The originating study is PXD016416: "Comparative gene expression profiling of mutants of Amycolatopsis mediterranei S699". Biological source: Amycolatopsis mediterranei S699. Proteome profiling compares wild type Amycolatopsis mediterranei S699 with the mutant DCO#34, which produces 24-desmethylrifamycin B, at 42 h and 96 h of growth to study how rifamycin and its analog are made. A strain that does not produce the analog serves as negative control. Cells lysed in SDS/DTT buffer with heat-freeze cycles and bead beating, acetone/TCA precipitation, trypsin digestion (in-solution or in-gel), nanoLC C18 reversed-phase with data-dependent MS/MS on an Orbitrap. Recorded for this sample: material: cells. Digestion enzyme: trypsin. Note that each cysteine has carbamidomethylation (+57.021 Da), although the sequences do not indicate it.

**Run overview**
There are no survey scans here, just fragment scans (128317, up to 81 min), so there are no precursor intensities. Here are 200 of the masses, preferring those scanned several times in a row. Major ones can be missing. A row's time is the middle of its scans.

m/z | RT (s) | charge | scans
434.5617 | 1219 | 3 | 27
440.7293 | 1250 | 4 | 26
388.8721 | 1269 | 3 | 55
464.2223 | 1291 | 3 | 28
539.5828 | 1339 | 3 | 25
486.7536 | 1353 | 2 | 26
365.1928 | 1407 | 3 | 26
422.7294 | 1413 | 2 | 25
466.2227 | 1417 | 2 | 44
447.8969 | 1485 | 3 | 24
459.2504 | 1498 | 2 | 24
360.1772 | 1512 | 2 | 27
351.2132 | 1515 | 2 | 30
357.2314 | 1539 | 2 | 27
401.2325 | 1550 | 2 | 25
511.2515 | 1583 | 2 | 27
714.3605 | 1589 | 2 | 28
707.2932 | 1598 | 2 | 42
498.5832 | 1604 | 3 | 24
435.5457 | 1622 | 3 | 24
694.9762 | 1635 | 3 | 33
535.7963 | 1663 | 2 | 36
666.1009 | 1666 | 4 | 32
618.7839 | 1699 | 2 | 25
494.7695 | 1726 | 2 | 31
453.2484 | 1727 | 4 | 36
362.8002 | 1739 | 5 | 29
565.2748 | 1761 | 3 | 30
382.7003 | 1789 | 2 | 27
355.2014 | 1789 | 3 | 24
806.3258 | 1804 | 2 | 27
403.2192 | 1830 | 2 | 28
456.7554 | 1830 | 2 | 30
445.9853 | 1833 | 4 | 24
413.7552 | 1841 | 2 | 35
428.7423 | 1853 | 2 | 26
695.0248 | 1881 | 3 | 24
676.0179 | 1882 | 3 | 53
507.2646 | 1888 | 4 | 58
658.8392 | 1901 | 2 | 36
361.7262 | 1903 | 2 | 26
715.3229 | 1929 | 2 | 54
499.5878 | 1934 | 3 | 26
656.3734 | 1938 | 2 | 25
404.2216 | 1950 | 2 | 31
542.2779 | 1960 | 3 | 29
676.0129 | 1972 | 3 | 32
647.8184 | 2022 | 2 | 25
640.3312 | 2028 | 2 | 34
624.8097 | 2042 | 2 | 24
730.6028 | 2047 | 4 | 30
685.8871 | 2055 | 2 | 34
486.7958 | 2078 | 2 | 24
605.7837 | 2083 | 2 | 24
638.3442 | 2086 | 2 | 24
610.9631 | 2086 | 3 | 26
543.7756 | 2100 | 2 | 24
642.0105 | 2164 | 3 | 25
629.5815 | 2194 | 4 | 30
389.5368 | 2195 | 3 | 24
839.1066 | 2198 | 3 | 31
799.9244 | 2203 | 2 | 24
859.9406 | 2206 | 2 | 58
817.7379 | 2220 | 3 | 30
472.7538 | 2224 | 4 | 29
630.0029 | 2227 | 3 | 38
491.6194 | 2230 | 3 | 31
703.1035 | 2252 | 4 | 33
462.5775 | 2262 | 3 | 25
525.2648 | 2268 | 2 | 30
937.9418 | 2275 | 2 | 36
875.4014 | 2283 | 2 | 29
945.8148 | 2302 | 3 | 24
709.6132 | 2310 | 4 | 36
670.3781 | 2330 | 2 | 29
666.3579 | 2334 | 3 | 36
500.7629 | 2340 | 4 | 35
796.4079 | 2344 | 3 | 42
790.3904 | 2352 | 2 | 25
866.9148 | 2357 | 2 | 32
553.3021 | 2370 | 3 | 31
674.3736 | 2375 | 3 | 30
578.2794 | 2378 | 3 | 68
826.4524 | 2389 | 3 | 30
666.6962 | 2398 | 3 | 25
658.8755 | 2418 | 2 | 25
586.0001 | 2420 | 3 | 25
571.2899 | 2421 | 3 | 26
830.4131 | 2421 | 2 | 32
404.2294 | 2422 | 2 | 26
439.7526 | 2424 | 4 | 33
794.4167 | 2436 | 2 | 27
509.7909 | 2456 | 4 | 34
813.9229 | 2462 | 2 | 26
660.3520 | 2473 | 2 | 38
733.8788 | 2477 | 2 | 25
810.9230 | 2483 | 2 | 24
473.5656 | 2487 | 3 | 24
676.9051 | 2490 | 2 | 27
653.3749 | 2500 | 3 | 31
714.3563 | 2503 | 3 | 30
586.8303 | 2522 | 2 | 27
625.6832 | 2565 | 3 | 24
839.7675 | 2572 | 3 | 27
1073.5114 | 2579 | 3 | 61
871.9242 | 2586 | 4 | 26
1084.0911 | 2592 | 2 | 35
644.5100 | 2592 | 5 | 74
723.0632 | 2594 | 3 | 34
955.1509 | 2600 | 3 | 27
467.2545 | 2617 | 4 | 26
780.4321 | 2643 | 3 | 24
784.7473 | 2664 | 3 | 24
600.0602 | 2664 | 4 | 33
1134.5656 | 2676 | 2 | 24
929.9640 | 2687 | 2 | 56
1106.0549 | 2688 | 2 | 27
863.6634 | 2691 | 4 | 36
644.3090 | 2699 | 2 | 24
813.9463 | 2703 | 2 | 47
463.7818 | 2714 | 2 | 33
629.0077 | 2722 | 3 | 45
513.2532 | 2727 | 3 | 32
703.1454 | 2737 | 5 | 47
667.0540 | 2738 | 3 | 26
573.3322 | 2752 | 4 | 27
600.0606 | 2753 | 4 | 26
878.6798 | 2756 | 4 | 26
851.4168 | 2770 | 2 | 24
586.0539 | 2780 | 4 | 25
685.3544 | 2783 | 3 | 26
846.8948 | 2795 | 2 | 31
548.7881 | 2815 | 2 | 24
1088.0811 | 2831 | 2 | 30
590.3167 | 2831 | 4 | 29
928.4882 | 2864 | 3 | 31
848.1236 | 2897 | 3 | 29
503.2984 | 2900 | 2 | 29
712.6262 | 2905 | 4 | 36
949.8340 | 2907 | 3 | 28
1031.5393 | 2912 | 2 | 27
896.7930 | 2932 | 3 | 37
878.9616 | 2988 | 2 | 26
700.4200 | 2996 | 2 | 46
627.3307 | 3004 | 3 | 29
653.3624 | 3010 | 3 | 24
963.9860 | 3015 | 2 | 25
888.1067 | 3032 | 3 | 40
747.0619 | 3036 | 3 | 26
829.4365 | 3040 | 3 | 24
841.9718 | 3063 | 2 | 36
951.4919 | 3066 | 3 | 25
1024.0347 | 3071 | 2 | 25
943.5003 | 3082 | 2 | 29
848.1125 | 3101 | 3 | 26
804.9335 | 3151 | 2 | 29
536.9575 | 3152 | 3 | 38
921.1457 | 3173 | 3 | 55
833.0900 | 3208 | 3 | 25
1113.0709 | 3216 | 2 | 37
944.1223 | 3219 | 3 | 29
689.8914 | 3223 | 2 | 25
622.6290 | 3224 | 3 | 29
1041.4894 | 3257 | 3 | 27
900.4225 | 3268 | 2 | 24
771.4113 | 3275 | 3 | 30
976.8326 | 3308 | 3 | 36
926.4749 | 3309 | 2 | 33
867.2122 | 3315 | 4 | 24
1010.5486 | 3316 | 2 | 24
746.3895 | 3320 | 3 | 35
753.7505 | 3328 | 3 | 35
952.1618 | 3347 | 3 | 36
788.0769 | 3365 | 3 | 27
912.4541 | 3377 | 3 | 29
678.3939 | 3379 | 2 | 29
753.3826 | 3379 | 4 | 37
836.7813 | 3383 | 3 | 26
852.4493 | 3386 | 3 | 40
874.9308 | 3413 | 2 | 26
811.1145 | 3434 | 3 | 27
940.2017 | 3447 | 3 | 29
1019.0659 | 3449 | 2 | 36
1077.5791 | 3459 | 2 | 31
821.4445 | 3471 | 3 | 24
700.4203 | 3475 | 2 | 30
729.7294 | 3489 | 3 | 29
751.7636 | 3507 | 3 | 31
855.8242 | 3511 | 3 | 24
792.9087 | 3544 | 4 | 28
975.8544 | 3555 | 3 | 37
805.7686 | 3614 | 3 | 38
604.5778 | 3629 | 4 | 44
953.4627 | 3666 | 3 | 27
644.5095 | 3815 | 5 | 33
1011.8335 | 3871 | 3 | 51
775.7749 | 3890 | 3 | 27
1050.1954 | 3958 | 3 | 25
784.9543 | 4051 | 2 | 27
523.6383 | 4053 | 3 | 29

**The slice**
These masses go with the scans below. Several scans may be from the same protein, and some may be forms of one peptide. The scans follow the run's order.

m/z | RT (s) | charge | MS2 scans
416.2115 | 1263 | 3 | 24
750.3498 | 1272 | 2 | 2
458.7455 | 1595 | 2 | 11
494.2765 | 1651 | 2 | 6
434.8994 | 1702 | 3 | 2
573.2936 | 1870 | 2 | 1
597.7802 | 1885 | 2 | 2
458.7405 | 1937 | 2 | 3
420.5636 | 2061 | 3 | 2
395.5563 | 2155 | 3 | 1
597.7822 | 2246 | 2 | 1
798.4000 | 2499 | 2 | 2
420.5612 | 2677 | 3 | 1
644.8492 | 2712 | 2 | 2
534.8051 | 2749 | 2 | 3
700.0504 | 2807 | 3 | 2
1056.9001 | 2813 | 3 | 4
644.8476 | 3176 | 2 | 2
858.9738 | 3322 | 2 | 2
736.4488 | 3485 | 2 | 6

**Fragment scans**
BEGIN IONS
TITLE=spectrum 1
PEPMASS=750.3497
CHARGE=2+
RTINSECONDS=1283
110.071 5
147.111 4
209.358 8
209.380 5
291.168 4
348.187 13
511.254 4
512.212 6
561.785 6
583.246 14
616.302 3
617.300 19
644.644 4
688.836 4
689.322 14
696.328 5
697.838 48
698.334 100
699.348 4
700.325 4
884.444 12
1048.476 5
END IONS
Best hit: unassigned

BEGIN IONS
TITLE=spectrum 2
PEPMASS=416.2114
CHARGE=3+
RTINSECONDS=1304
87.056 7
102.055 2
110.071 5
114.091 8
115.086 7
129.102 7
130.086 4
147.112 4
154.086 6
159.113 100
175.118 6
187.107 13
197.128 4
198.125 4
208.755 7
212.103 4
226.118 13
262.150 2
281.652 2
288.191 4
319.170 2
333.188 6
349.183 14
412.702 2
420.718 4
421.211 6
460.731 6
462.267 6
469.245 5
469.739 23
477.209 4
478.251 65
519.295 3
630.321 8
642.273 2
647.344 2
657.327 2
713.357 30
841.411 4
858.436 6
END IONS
Best hit: not identified

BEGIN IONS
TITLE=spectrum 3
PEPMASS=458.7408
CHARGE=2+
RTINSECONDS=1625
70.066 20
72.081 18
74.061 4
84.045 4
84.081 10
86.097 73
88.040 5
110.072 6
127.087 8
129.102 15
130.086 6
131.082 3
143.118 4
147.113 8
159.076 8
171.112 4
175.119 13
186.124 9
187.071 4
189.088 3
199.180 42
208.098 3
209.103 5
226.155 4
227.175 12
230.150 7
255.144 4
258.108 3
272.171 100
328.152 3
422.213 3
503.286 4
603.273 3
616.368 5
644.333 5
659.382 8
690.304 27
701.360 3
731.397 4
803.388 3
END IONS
Best hit: LLSTDDPR (confidence 99%)
Source protein: Two-component system response regulator (RAM_00680, A0A9R0NQA8)
Assigned peaks: immonium P (70.066) | immonium T (74.061) | immonium L/I (86.097) | immonium D (88.040) | y1 (175.119) | int(ST) (189.088) | a2 (199.180) | b2 (227.175) | y2-NH3 (255.144) | y2 (272.171) | y5 (603.273) | y6 (690.304) | y7 (803.388)

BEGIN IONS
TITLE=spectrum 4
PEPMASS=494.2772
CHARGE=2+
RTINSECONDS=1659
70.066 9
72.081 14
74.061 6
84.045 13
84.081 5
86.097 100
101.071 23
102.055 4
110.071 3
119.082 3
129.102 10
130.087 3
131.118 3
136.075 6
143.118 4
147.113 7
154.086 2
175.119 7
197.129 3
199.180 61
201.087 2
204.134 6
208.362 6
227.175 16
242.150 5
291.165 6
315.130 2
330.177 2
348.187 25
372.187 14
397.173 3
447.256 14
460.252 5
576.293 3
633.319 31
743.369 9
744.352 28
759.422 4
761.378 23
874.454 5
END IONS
Best hit: LLQGEVGSGK (confidence 99%)
Source protein: ATP-dependent DNA helicase RecG (RAM_08900, A0A9R0NTF6)
Assigned peaks: immonium V (72.081) | immonium E-H2O (84.045) | immonium K-NH3 (84.081) | immonium L/I (86.097) | immonium Q (101.071) | immonium E (102.055) | y1-H2O (129.102) | y1-NH3 (130.087) | y1 (147.113) | a2 (199.180) | y2 (204.134) | b2 (227.175) | int(LQ) (242.150) | y3 (291.165) | int(QGE) (315.130) | y4-H2O (330.177) | y4 (348.187) | y8-H2O++ (372.187) | y5 (447.256) | y6 (576.293) | y7 (633.319) | y8-H2O (743.369) | y8-NH3 (744.352) | y8 (761.378) | y9 (874.454)

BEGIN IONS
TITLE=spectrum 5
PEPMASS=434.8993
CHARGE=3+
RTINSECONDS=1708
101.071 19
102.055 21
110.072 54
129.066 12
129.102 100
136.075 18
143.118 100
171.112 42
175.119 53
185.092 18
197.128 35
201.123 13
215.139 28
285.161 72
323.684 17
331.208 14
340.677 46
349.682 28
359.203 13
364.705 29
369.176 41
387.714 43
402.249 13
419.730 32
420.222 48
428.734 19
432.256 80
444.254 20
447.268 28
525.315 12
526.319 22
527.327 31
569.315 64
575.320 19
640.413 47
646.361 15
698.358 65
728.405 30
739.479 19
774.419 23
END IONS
Best hit: EGDILGAAQSGKR isolated at M+1 (confidence 99%)
Source protein: ATP-dependent DNA helicase RecG (RAM_08900, A0A9R0NTF6)
Assigned peaks: immonium Q (101.071) | a1 (102.055) | y1 (175.119) | y6++ (323.684) | y7++ (359.203) | y8++ (387.714) | y9++ (444.254) | y4 (447.268) | y5 (575.320) | y6 (646.361) | y8 (774.419)

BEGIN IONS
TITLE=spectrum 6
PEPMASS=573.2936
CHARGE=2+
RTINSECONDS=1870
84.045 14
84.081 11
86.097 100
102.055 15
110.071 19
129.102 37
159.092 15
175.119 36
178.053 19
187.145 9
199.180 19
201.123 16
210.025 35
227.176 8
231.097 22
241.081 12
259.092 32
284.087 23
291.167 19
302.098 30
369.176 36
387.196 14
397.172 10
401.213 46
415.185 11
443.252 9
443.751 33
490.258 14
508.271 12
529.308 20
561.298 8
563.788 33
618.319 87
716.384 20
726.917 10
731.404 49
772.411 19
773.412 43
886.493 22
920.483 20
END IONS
Best hit: EGDILGAAQSGK (confidence 99%)
Source protein: ATP-dependent DNA helicase RecG (RAM_08900, A0A9R0NTF6)
Assigned peaks: immonium E-H2O (84.045) | immonium K-NH3 (84.081) | immonium L/I (86.097) | a1 (102.055) | y1-H2O (129.102) | int(IL-CO) (199.180) | int(IL) (227.176) | b3-H2O (284.087) | y3 (291.167) | b3 (302.098) | b4-H2O (397.172) | y4-H2O (401.213) | b4 (415.185) | y5 (490.258) | y6 (561.298) | y7 (618.319) | y8 (731.404)

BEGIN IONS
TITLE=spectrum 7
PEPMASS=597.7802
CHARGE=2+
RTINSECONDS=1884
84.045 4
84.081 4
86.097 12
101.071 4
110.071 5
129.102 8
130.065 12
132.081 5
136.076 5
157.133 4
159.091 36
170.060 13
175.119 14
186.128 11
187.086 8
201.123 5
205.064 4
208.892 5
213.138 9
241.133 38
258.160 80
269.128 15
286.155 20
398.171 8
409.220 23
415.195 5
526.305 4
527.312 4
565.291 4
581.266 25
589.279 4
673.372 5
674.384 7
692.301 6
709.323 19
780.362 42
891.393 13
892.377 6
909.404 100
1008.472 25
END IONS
Best hit: WVEAQGDYAR (confidence 99%)
Source protein: Two-component system response regulator (RAM_00680, A0A9R0NQA8)
Assigned peaks: immonium E-H2O (84.045) | immonium Q (101.071) | immonium Y (136.076) | immonium W (159.091) | y1 (175.119) | a2 (258.160) | b2 (286.155) | y3 (409.220) | b3 (415.195) | y5 (581.266) | y6-NH3 (692.301) | y6 (709.323) | y7 (780.362) | y8-H2O (891.393) | y8-NH3 (892.377) | y8 (909.404) | y9 (1008.472)

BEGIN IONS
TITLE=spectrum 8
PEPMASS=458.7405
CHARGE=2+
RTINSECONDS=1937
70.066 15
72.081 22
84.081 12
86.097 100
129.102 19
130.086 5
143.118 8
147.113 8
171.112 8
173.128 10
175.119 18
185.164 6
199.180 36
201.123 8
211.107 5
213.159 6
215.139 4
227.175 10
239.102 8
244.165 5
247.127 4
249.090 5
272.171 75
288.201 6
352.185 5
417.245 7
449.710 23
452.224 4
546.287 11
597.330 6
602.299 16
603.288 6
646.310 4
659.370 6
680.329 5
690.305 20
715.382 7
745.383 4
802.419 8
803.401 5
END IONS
The same precursor as scan 3, but 5 min later. The peaks in common include that scan's b2, y1, y2 and y6.
Best hit: LLSTDDPR (confidence 90%)
Source protein: Two-component system response regulator (RAM_00680, A0A9R0NQA8)
Assigned peaks: immonium P (70.066) | immonium L/I (86.097) | int(LS-CO) (173.128) | y1 (175.119) | a2 (199.180) | int(LS) (201.123) | b2 (227.175) | y2 (272.171) | y6 (690.305)

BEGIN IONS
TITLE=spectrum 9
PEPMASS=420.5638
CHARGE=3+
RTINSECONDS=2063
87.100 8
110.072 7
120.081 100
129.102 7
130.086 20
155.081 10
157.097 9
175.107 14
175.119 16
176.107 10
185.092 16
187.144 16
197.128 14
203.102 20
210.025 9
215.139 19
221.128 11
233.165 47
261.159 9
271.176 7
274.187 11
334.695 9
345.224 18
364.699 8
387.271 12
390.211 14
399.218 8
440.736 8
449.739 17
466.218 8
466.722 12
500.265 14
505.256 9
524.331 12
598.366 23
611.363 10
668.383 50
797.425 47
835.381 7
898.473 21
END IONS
Best hit: LFTTEGSHLVR (confidence 99%)
Source protein: Two-component system response regulator (RAM_00680, A0A9R0NQA8)
Assigned peaks: immonium H (110.072) | immonium F (120.081) | int(TT-CO) (175.107) | y1 (175.119) | int(TT-H2O) (185.092) | int(TT) (203.102) | a2 (233.165) | b2 (261.159) | y2 (274.187) | y6++ (334.695) | y3 (387.271) | y7-H2O++ (390.211) | y7++ (399.218) | y8-H2O++ (440.736) | y8++ (449.739) | y9++ (500.265) | y4 (524.331) | y5 (611.363) | y6 (668.383) | y7 (797.425) | y8 (898.473)

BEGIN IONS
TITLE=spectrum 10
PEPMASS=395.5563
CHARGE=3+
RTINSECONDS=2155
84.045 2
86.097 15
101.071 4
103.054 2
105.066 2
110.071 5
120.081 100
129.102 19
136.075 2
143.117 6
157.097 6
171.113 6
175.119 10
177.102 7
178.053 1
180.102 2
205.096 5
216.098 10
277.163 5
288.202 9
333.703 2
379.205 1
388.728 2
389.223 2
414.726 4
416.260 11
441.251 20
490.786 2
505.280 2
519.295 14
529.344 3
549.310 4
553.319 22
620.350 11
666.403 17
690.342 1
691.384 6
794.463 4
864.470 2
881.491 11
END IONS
Best hit: FGVSQLHQLR (confidence 99%)
Source protein: ATP-dependent DNA helicase RecG (RAM_08900, A0A9R0NTF6)
Assigned peaks: immonium Q-NH3 (84.045) | immonium L/I (86.097) | immonium Q (101.071) | immonium H (110.071) | immonium F (120.081) | int(GV-CO) (129.102) | int(GV) (157.097) | y1 (175.119) | a2 (177.102) | b2 (205.096) | int(SQ) (216.098) | y4++ (277.163) | y2 (288.202) | y5++ (333.703) | y6-NH3++ (389.223) | y3 (416.260) | y7++ (441.251) | y8++ (490.786) | y9++ (519.295) | y4 (553.319) | y5 (666.403) | y6 (794.463) | y7-NH3 (864.470) | y7 (881.491)
Likely also present: VAAGLFGR, 2+, precursor 395.73. Ions: b2 (171.113) | y3 (379.205) | y5 (549.310) | y6 (620.350) | y7 (691.384)

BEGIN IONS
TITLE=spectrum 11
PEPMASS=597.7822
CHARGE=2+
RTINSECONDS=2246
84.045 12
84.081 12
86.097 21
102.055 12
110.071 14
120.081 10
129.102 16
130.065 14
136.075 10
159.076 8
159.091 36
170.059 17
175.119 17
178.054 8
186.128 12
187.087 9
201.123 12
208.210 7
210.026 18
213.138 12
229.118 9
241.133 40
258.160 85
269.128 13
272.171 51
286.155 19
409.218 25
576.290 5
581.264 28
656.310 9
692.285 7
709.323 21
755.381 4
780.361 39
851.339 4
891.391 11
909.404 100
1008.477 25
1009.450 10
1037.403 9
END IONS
The same precursor as scan 7, but 6 min later. The peaks in common include that scan's b2, y1, y3, y5, y6, y7, y8 and y9.
Best hit: WVEAQGDYAR (confidence 99%)
Source protein: Two-component system response regulator (RAM_00680, A0A9R0NQA8)
Assigned peaks: immonium E-H2O (84.045) | immonium E (102.055) | immonium Y (136.075) | immonium W (159.091) | y1 (175.119) | int(VE-CO) (201.123) | int(VE) (229.118) | a2 (258.160) | b2 (286.155) | y3 (409.218) | y5 (581.264) | y6 (709.323) | y7 (780.361) | y8-H2O (891.391) | y8 (909.404) | y9 (1008.477)

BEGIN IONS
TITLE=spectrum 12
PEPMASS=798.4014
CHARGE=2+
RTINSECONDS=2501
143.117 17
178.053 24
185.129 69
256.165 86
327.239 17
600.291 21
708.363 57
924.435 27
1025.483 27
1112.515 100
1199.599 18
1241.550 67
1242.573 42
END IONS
Best hit: LAAVESTTDGFELSR (confidence 99%)
Source protein: ATP-dependent DNA helicase RecG (RAM_08900, A0A9R0NTF6)
Assigned peaks: b2 (185.129) | b3 (256.165) | y6 (708.363) | y8 (924.435) | y9 (1025.483) | y10 (1112.515) | y11 (1241.550)

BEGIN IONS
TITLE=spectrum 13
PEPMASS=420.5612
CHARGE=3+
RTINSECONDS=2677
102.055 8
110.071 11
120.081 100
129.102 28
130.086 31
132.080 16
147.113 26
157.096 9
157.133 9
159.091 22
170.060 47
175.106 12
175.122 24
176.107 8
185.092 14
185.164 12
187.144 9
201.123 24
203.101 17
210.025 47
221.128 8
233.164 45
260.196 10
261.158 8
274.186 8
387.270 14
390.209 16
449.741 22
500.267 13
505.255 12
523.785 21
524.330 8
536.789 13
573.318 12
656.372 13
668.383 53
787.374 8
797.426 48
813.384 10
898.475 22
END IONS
Same precursor as scan 9, but 10 min later. The peaks in common include that scan's y2, y3, y4, y6, y7, y8, y8++ and y9++.
Best hit: LFTTEGSHLVR (confidence 99%)
Source protein: Two-component system response regulator (RAM_00680, A0A9R0NQA8)
Assigned peaks: immonium E (102.055) | immonium H (110.071) | immonium F (120.081) | int(TT-CO) (175.106) | y1 (175.122) | int(TT-H2O) (185.092) | int(TT) (203.101) | a2 (233.164) | b2 (261.158) | y2 (274.186) | y3 (387.270) | y7-H2O++ (390.209) | y8++ (449.741) | y9++ (500.267) | y4 (524.330) | y6 (668.383) | y7 (797.426) | y8 (898.475)

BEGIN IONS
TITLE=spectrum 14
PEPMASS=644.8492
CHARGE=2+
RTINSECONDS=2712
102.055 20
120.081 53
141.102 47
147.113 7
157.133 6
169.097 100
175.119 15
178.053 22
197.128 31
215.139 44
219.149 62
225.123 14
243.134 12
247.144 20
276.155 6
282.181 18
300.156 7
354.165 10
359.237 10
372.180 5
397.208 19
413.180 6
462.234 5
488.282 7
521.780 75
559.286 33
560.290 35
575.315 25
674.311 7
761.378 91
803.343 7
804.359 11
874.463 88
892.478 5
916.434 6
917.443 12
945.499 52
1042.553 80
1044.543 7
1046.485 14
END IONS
Best hit: VFPAIDASEALR (confidence 99%)
Source protein: Two-component system response regulator (RAM_00680, A0A9R0NQA8)
Assigned peaks: immonium E (102.055) | immonium F (120.081) | int(PA-CO) (141.102) | int(PA) (169.097) | y1 (175.119) | a2 (219.149) | b2 (247.144) | int(PAI) (282.181) | int(AID) (300.156) | y3 (359.237) | int(PAID) (397.208) | y4 (488.282) | y10++ (521.780) | y5 (575.315) | y7 (761.378) | y8 (874.463) | y9 (945.499) | y10 (1042.553)
Likely also present: EIELEDPWEK, 2+, precursor 644.31. Ions: y1 (147.113) | b2 (243.134) | y2 (276.155) | y3 (462.234) | y4 (559.286) | y5 (674.311) | y7 (916.434)

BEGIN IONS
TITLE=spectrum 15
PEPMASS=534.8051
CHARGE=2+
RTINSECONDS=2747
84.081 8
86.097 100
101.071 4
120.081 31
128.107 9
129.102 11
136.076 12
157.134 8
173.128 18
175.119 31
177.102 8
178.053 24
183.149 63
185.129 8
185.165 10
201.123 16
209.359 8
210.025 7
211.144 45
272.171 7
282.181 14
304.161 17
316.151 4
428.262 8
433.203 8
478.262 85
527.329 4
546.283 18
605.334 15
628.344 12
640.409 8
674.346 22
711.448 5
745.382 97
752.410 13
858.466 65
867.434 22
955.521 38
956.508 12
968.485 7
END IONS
Best hit: IPLAQLEER (confidence 99%)
Source protein: Two-component system response regulator (RAM_00680, A0A9R0NQA8)
Assigned peaks: immonium L/I (86.097) | immonium Q (101.071) | int(LA-CO) (157.134) | y1 (175.119) | a2 (183.149) | int(LA) (185.129) | b2 (211.144) | int(PLA) (282.181) | y2 (304.161) | y3 (433.203) | y8++ (478.262) | y4 (546.283) | y5 (674.346) | y6 (745.382) | y7 (858.466) | y8 (955.521)

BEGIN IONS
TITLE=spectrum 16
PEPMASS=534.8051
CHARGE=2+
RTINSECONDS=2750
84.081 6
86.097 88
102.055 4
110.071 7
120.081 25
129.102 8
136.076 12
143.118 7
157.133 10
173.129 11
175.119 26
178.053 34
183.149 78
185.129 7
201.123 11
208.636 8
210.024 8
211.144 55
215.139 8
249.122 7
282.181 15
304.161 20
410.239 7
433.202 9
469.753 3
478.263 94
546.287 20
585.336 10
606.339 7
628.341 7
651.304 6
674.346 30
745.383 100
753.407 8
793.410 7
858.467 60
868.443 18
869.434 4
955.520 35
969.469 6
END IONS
The same precursor as scan 15 and at about the same time. The peaks in common include scan 15's y2, y3, y4, y5, y6, y7, y8 and y8++.
Best hit: IPLAQLEER (confidence 99%)
Source protein: Two-component system response regulator (RAM_00680, A0A9R0NQA8)
Assigned peaks: immonium L/I (86.097) | immonium E (102.055) | int(LA-CO) (157.133) | y1 (175.119) | a2 (183.149) | int(LA) (185.129) | b2 (211.144) | int(PLA) (282.181) | y2 (304.161) | int(PLAQ) (410.239) | y3 (433.202) | y8-NH3++ (469.753) | y8++ (478.263) | y4 (546.287) | y5 (674.346) | y6 (745.383) | y7 (858.467) | y8 (955.520)

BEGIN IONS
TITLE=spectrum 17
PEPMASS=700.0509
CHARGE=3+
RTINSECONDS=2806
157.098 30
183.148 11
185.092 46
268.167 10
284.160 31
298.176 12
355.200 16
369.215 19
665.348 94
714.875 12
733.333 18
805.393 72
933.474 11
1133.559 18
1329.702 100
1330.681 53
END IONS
Best hit: SPIATTVVPVAEKPAWFER (confidence 90%)
Source protein: ATP-dependent DNA helicase RecG (RAM_08900, A0A9R0NTF6)
Assigned peaks: a2 (157.098) | b2 (185.092) | int(PVA) (268.167) | b3 (298.176) | b4 (369.215) | y11++ (665.348) | y12++ (714.875) | y6 (805.393) | y9 (1133.559) | y11 (1329.702)

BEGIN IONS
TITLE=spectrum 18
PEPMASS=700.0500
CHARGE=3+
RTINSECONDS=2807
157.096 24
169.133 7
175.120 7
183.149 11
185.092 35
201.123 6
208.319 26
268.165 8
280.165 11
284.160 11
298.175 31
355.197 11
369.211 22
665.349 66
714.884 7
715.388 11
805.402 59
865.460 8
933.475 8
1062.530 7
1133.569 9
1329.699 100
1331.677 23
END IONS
Same precursor as scan 17 and at about the same time. The peaks in common include scan 17's b2, b3, b4, y6, y9, y11, y11++ and y12++.
Best hit: SPIATTVVPVAEKPAWFER (confidence 99%)
Source protein: ATP-dependent DNA helicase RecG (RAM_08900, A0A9R0NTF6)
Assigned peaks: a2 (157.096) | y1 (175.120) | b2 (185.092) | int(TV) (201.123) | int(PVA) (268.165) | b3-H2O (280.165) | b3 (298.175) | int(EKP) (355.197) | b4 (369.211) | y11++ (665.349) | y12++ (714.884) | y12++ isotope (715.388) | y6 (805.402) | y15++ (865.460) | y8 (1062.530) | y9 (1133.569) | y11 (1329.699)

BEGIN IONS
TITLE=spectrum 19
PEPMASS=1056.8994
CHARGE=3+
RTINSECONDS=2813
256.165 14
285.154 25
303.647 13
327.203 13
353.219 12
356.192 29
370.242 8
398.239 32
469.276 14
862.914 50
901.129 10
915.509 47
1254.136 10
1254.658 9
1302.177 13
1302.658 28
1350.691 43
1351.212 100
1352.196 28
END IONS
Best hit: LAAAAAPPPGALGGEPVKNDDEVIPVELAGTTK (confidence 60%)
Source protein: Two-component system response regulator (RAM_00680, A0A9R0NQA8), if the peptide is right
Assigned peaks: b3 (256.165) | int(AAAA) (285.154) | b4 (327.203) | a5 (370.242) | b5 (398.239) | b6 (469.276) | y9 (915.509) | y26++ (1302.177) | y27++ (1350.691)

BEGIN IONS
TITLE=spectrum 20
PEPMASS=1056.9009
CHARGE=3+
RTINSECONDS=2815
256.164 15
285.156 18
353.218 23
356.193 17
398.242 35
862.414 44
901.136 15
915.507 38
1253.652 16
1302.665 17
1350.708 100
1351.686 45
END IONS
Best hit: LAAAAAPPPGALGGEPVKNDDEVIPVELAGTTK (confidence 60%)
Source protein: Two-component system response regulator (RAM_00680, A0A9R0NQA8), if the peptide is right
Assigned peaks: b3 (256.164) | int(AAAA) (285.156) | b5 (398.242) | y9 (915.507) | y25++ (1253.652) | y27++ (1350.708)

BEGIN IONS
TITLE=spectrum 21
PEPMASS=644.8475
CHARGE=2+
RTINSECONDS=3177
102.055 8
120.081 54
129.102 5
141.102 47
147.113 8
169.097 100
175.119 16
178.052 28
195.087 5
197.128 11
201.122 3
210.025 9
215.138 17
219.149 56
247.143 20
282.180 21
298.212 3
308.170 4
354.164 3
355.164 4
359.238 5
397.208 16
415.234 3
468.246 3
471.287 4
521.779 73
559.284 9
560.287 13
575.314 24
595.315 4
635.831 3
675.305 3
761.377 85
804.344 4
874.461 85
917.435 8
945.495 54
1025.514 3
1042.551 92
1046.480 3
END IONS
Same precursor as scan 14, but 8 min later. Recurring here: scan 14's y1, y3, y5, y7, y8, y9, y10 and y10++.
Best hit: VFPAIDASEALR (confidence 99%)
Source protein: Two-component system response regulator (RAM_00680, A0A9R0NQA8)
Assigned peaks: immonium E (102.055) | immonium F (120.081) | int(PA-CO) (141.102) | int(PA) (169.097) | y1 (175.119) | a2 (219.149) | b2 (247.143) | int(PAI) (282.180) | y3 (359.238) | int(PAID) (397.208) | b4 (415.234) | int(PAIDA) (468.246) | y10++ (521.779) | y5 (575.314) | y11++ (595.315) | y7 (761.377) | y8 (874.461) | y9 (945.495) | y10 (1042.551)

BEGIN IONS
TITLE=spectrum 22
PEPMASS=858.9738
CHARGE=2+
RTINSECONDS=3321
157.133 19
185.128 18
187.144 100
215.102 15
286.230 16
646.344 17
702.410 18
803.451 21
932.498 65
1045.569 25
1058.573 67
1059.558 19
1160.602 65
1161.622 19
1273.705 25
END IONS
Best hit: ALATSLDIETVSDLLR (confidence 90%)
Source protein: ATP-dependent DNA helicase RecG (RAM_08900, A0A9R0NTF6)
Assigned peaks: a2 (157.133) | b2 (185.128) | y6 (702.410) | y7 (803.451) | y8 (932.498) | y9 (1045.569) | y10 (1160.602) | y11 (1273.705)

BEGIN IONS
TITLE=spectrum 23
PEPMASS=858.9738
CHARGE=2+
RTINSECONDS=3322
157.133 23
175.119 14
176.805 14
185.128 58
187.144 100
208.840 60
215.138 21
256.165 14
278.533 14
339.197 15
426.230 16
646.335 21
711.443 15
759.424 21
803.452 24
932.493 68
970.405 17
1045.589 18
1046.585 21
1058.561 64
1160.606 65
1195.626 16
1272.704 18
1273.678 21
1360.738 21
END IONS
Same precursor as scan 22 and at about the same time. Recurring here: that scan's b2, y7, y8, y9, y10 and y11.
Best hit: ALATSLDIETVSDLLR (confidence 99%)
Source protein: ATP-dependent DNA helicase RecG (RAM_08900, A0A9R0NTF6)
Assigned peaks: a2 (157.133) | y1 (175.119) | b2 (185.128) | b3 (256.165) | b4-H2O (339.197) | b5-H2O (426.230) | y7 (803.452) | y8 (932.493) | y9 (1045.589) | y9 isotope (1046.585) | y10 (1160.606) | y11 (1273.678) | y12 (1360.738)

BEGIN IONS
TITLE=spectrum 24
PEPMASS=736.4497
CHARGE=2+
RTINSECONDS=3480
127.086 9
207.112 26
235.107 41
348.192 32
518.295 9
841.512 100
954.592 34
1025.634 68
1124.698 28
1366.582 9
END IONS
Best hit: SFLVALPLITELR (confidence 99%)
Source protein: Two-component system response regulator (RAM_00680, A0A9R0NQA8)
Assigned peaks: a2 (207.112) | b2 (235.107) | b3 (348.192) | b5 (518.295) | b8 (841.512) | b9 (954.592) | y9 (1025.634) | y10 (1124.698)

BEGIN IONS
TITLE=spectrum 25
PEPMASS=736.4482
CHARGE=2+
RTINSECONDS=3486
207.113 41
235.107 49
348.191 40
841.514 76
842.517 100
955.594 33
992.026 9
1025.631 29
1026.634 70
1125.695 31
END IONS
The same precursor as scan 24 and at about the same time. Recurring here: that scan's b2, b3, b8 and y9.
Best hit: SFLVALPLITELR (confidence 90%)
Source protein: Two-component system response regulator (RAM_00680, A0A9R0NQA8)
Assigned peaks: a2 (207.113) | b2 (235.107) | b3 (348.191) | b8 (841.514) | y9 (1025.631)

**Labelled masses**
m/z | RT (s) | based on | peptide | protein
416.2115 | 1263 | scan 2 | unknown | -
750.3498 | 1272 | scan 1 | unknown | -
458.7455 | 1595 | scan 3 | LLSTDDPR | Two-component system response regulator (A0A9R0NQA8)
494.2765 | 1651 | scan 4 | LLQGEVGSGK | ATP-dependent DNA helicase RecG (A0A9R0NTF6)
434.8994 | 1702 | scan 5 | EGDILGAAQSGKR isolated at M+1 | ATP-dependent DNA helicase RecG (A0A9R0NTF6)
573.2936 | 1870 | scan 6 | EGDILGAAQSGK | ATP-dependent DNA helicase RecG (A0A9R0NTF6)
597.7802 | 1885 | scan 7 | WVEAQGDYAR | Two-component system response regulator (A0A9R0NQA8)
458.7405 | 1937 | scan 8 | LLSTDDPR | Two-component system response regulator (A0A9R0NQA8)
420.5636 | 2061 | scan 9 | LFTTEGSHLVR | Two-component system response regulator (A0A9R0NQA8)
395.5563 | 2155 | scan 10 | FGVSQLHQLR | ATP-dependent DNA helicase RecG (A0A9R0NTF6)
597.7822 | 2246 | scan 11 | WVEAQGDYAR | Two-component system response regulator (A0A9R0NQA8)
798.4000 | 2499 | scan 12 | LAAVESTTDGFELSR | ATP-dependent DNA helicase RecG (A0A9R0NTF6)
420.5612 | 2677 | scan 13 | LFTTEGSHLVR | Two-component system response regulator (A0A9R0NQA8)
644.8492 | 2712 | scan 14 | VFPAIDASEALR | Two-component system response regulator (A0A9R0NQA8)
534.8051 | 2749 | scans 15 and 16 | IPLAQLEER | Two-component system response regulator (A0A9R0NQA8)
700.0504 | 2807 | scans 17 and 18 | SPIATTVVPVAEKPAWFER | ATP-dependent DNA helicase RecG (A0A9R0NTF6)
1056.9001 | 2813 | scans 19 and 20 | LAAAAAPPPGALGGEPVKNDDEVIPVELAGTTK (uncertain) | Two-component system response regulator (A0A9R0NQA8), if the peptide is right
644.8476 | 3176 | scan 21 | VFPAIDASEALR | Two-component system response regulator (A0A9R0NQA8)
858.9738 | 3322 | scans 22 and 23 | ALATSLDIETVSDLLR | ATP-dependent DNA helicase RecG (A0A9R0NTF6)
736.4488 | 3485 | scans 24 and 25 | SFLVALPLITELR | Two-component system response regulator (A0A9R0NQA8)

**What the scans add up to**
- Scans 3, 7, 8, 9, 11, 13, 14, 15, 16, 21, 24 and 25: 6 peptides of Two-component system response regulator (RAM_00680, A0A9R0NQA8). These scans cover residues 28-47, 172-201 and 213-225 of its 263 residues. Scans 19 and 20 may belong here too.
- Scans 4, 5, 6, 10, 12, 17, 18, 22 and 23: 7 peptides of ATP-dependent DNA helicase RecG (RAM_08900, A0A9R0NTF6). These scans cover residues 19-34, 289-298, 462-480, 589-598, 626-640 and 648-660 of its 717 residues.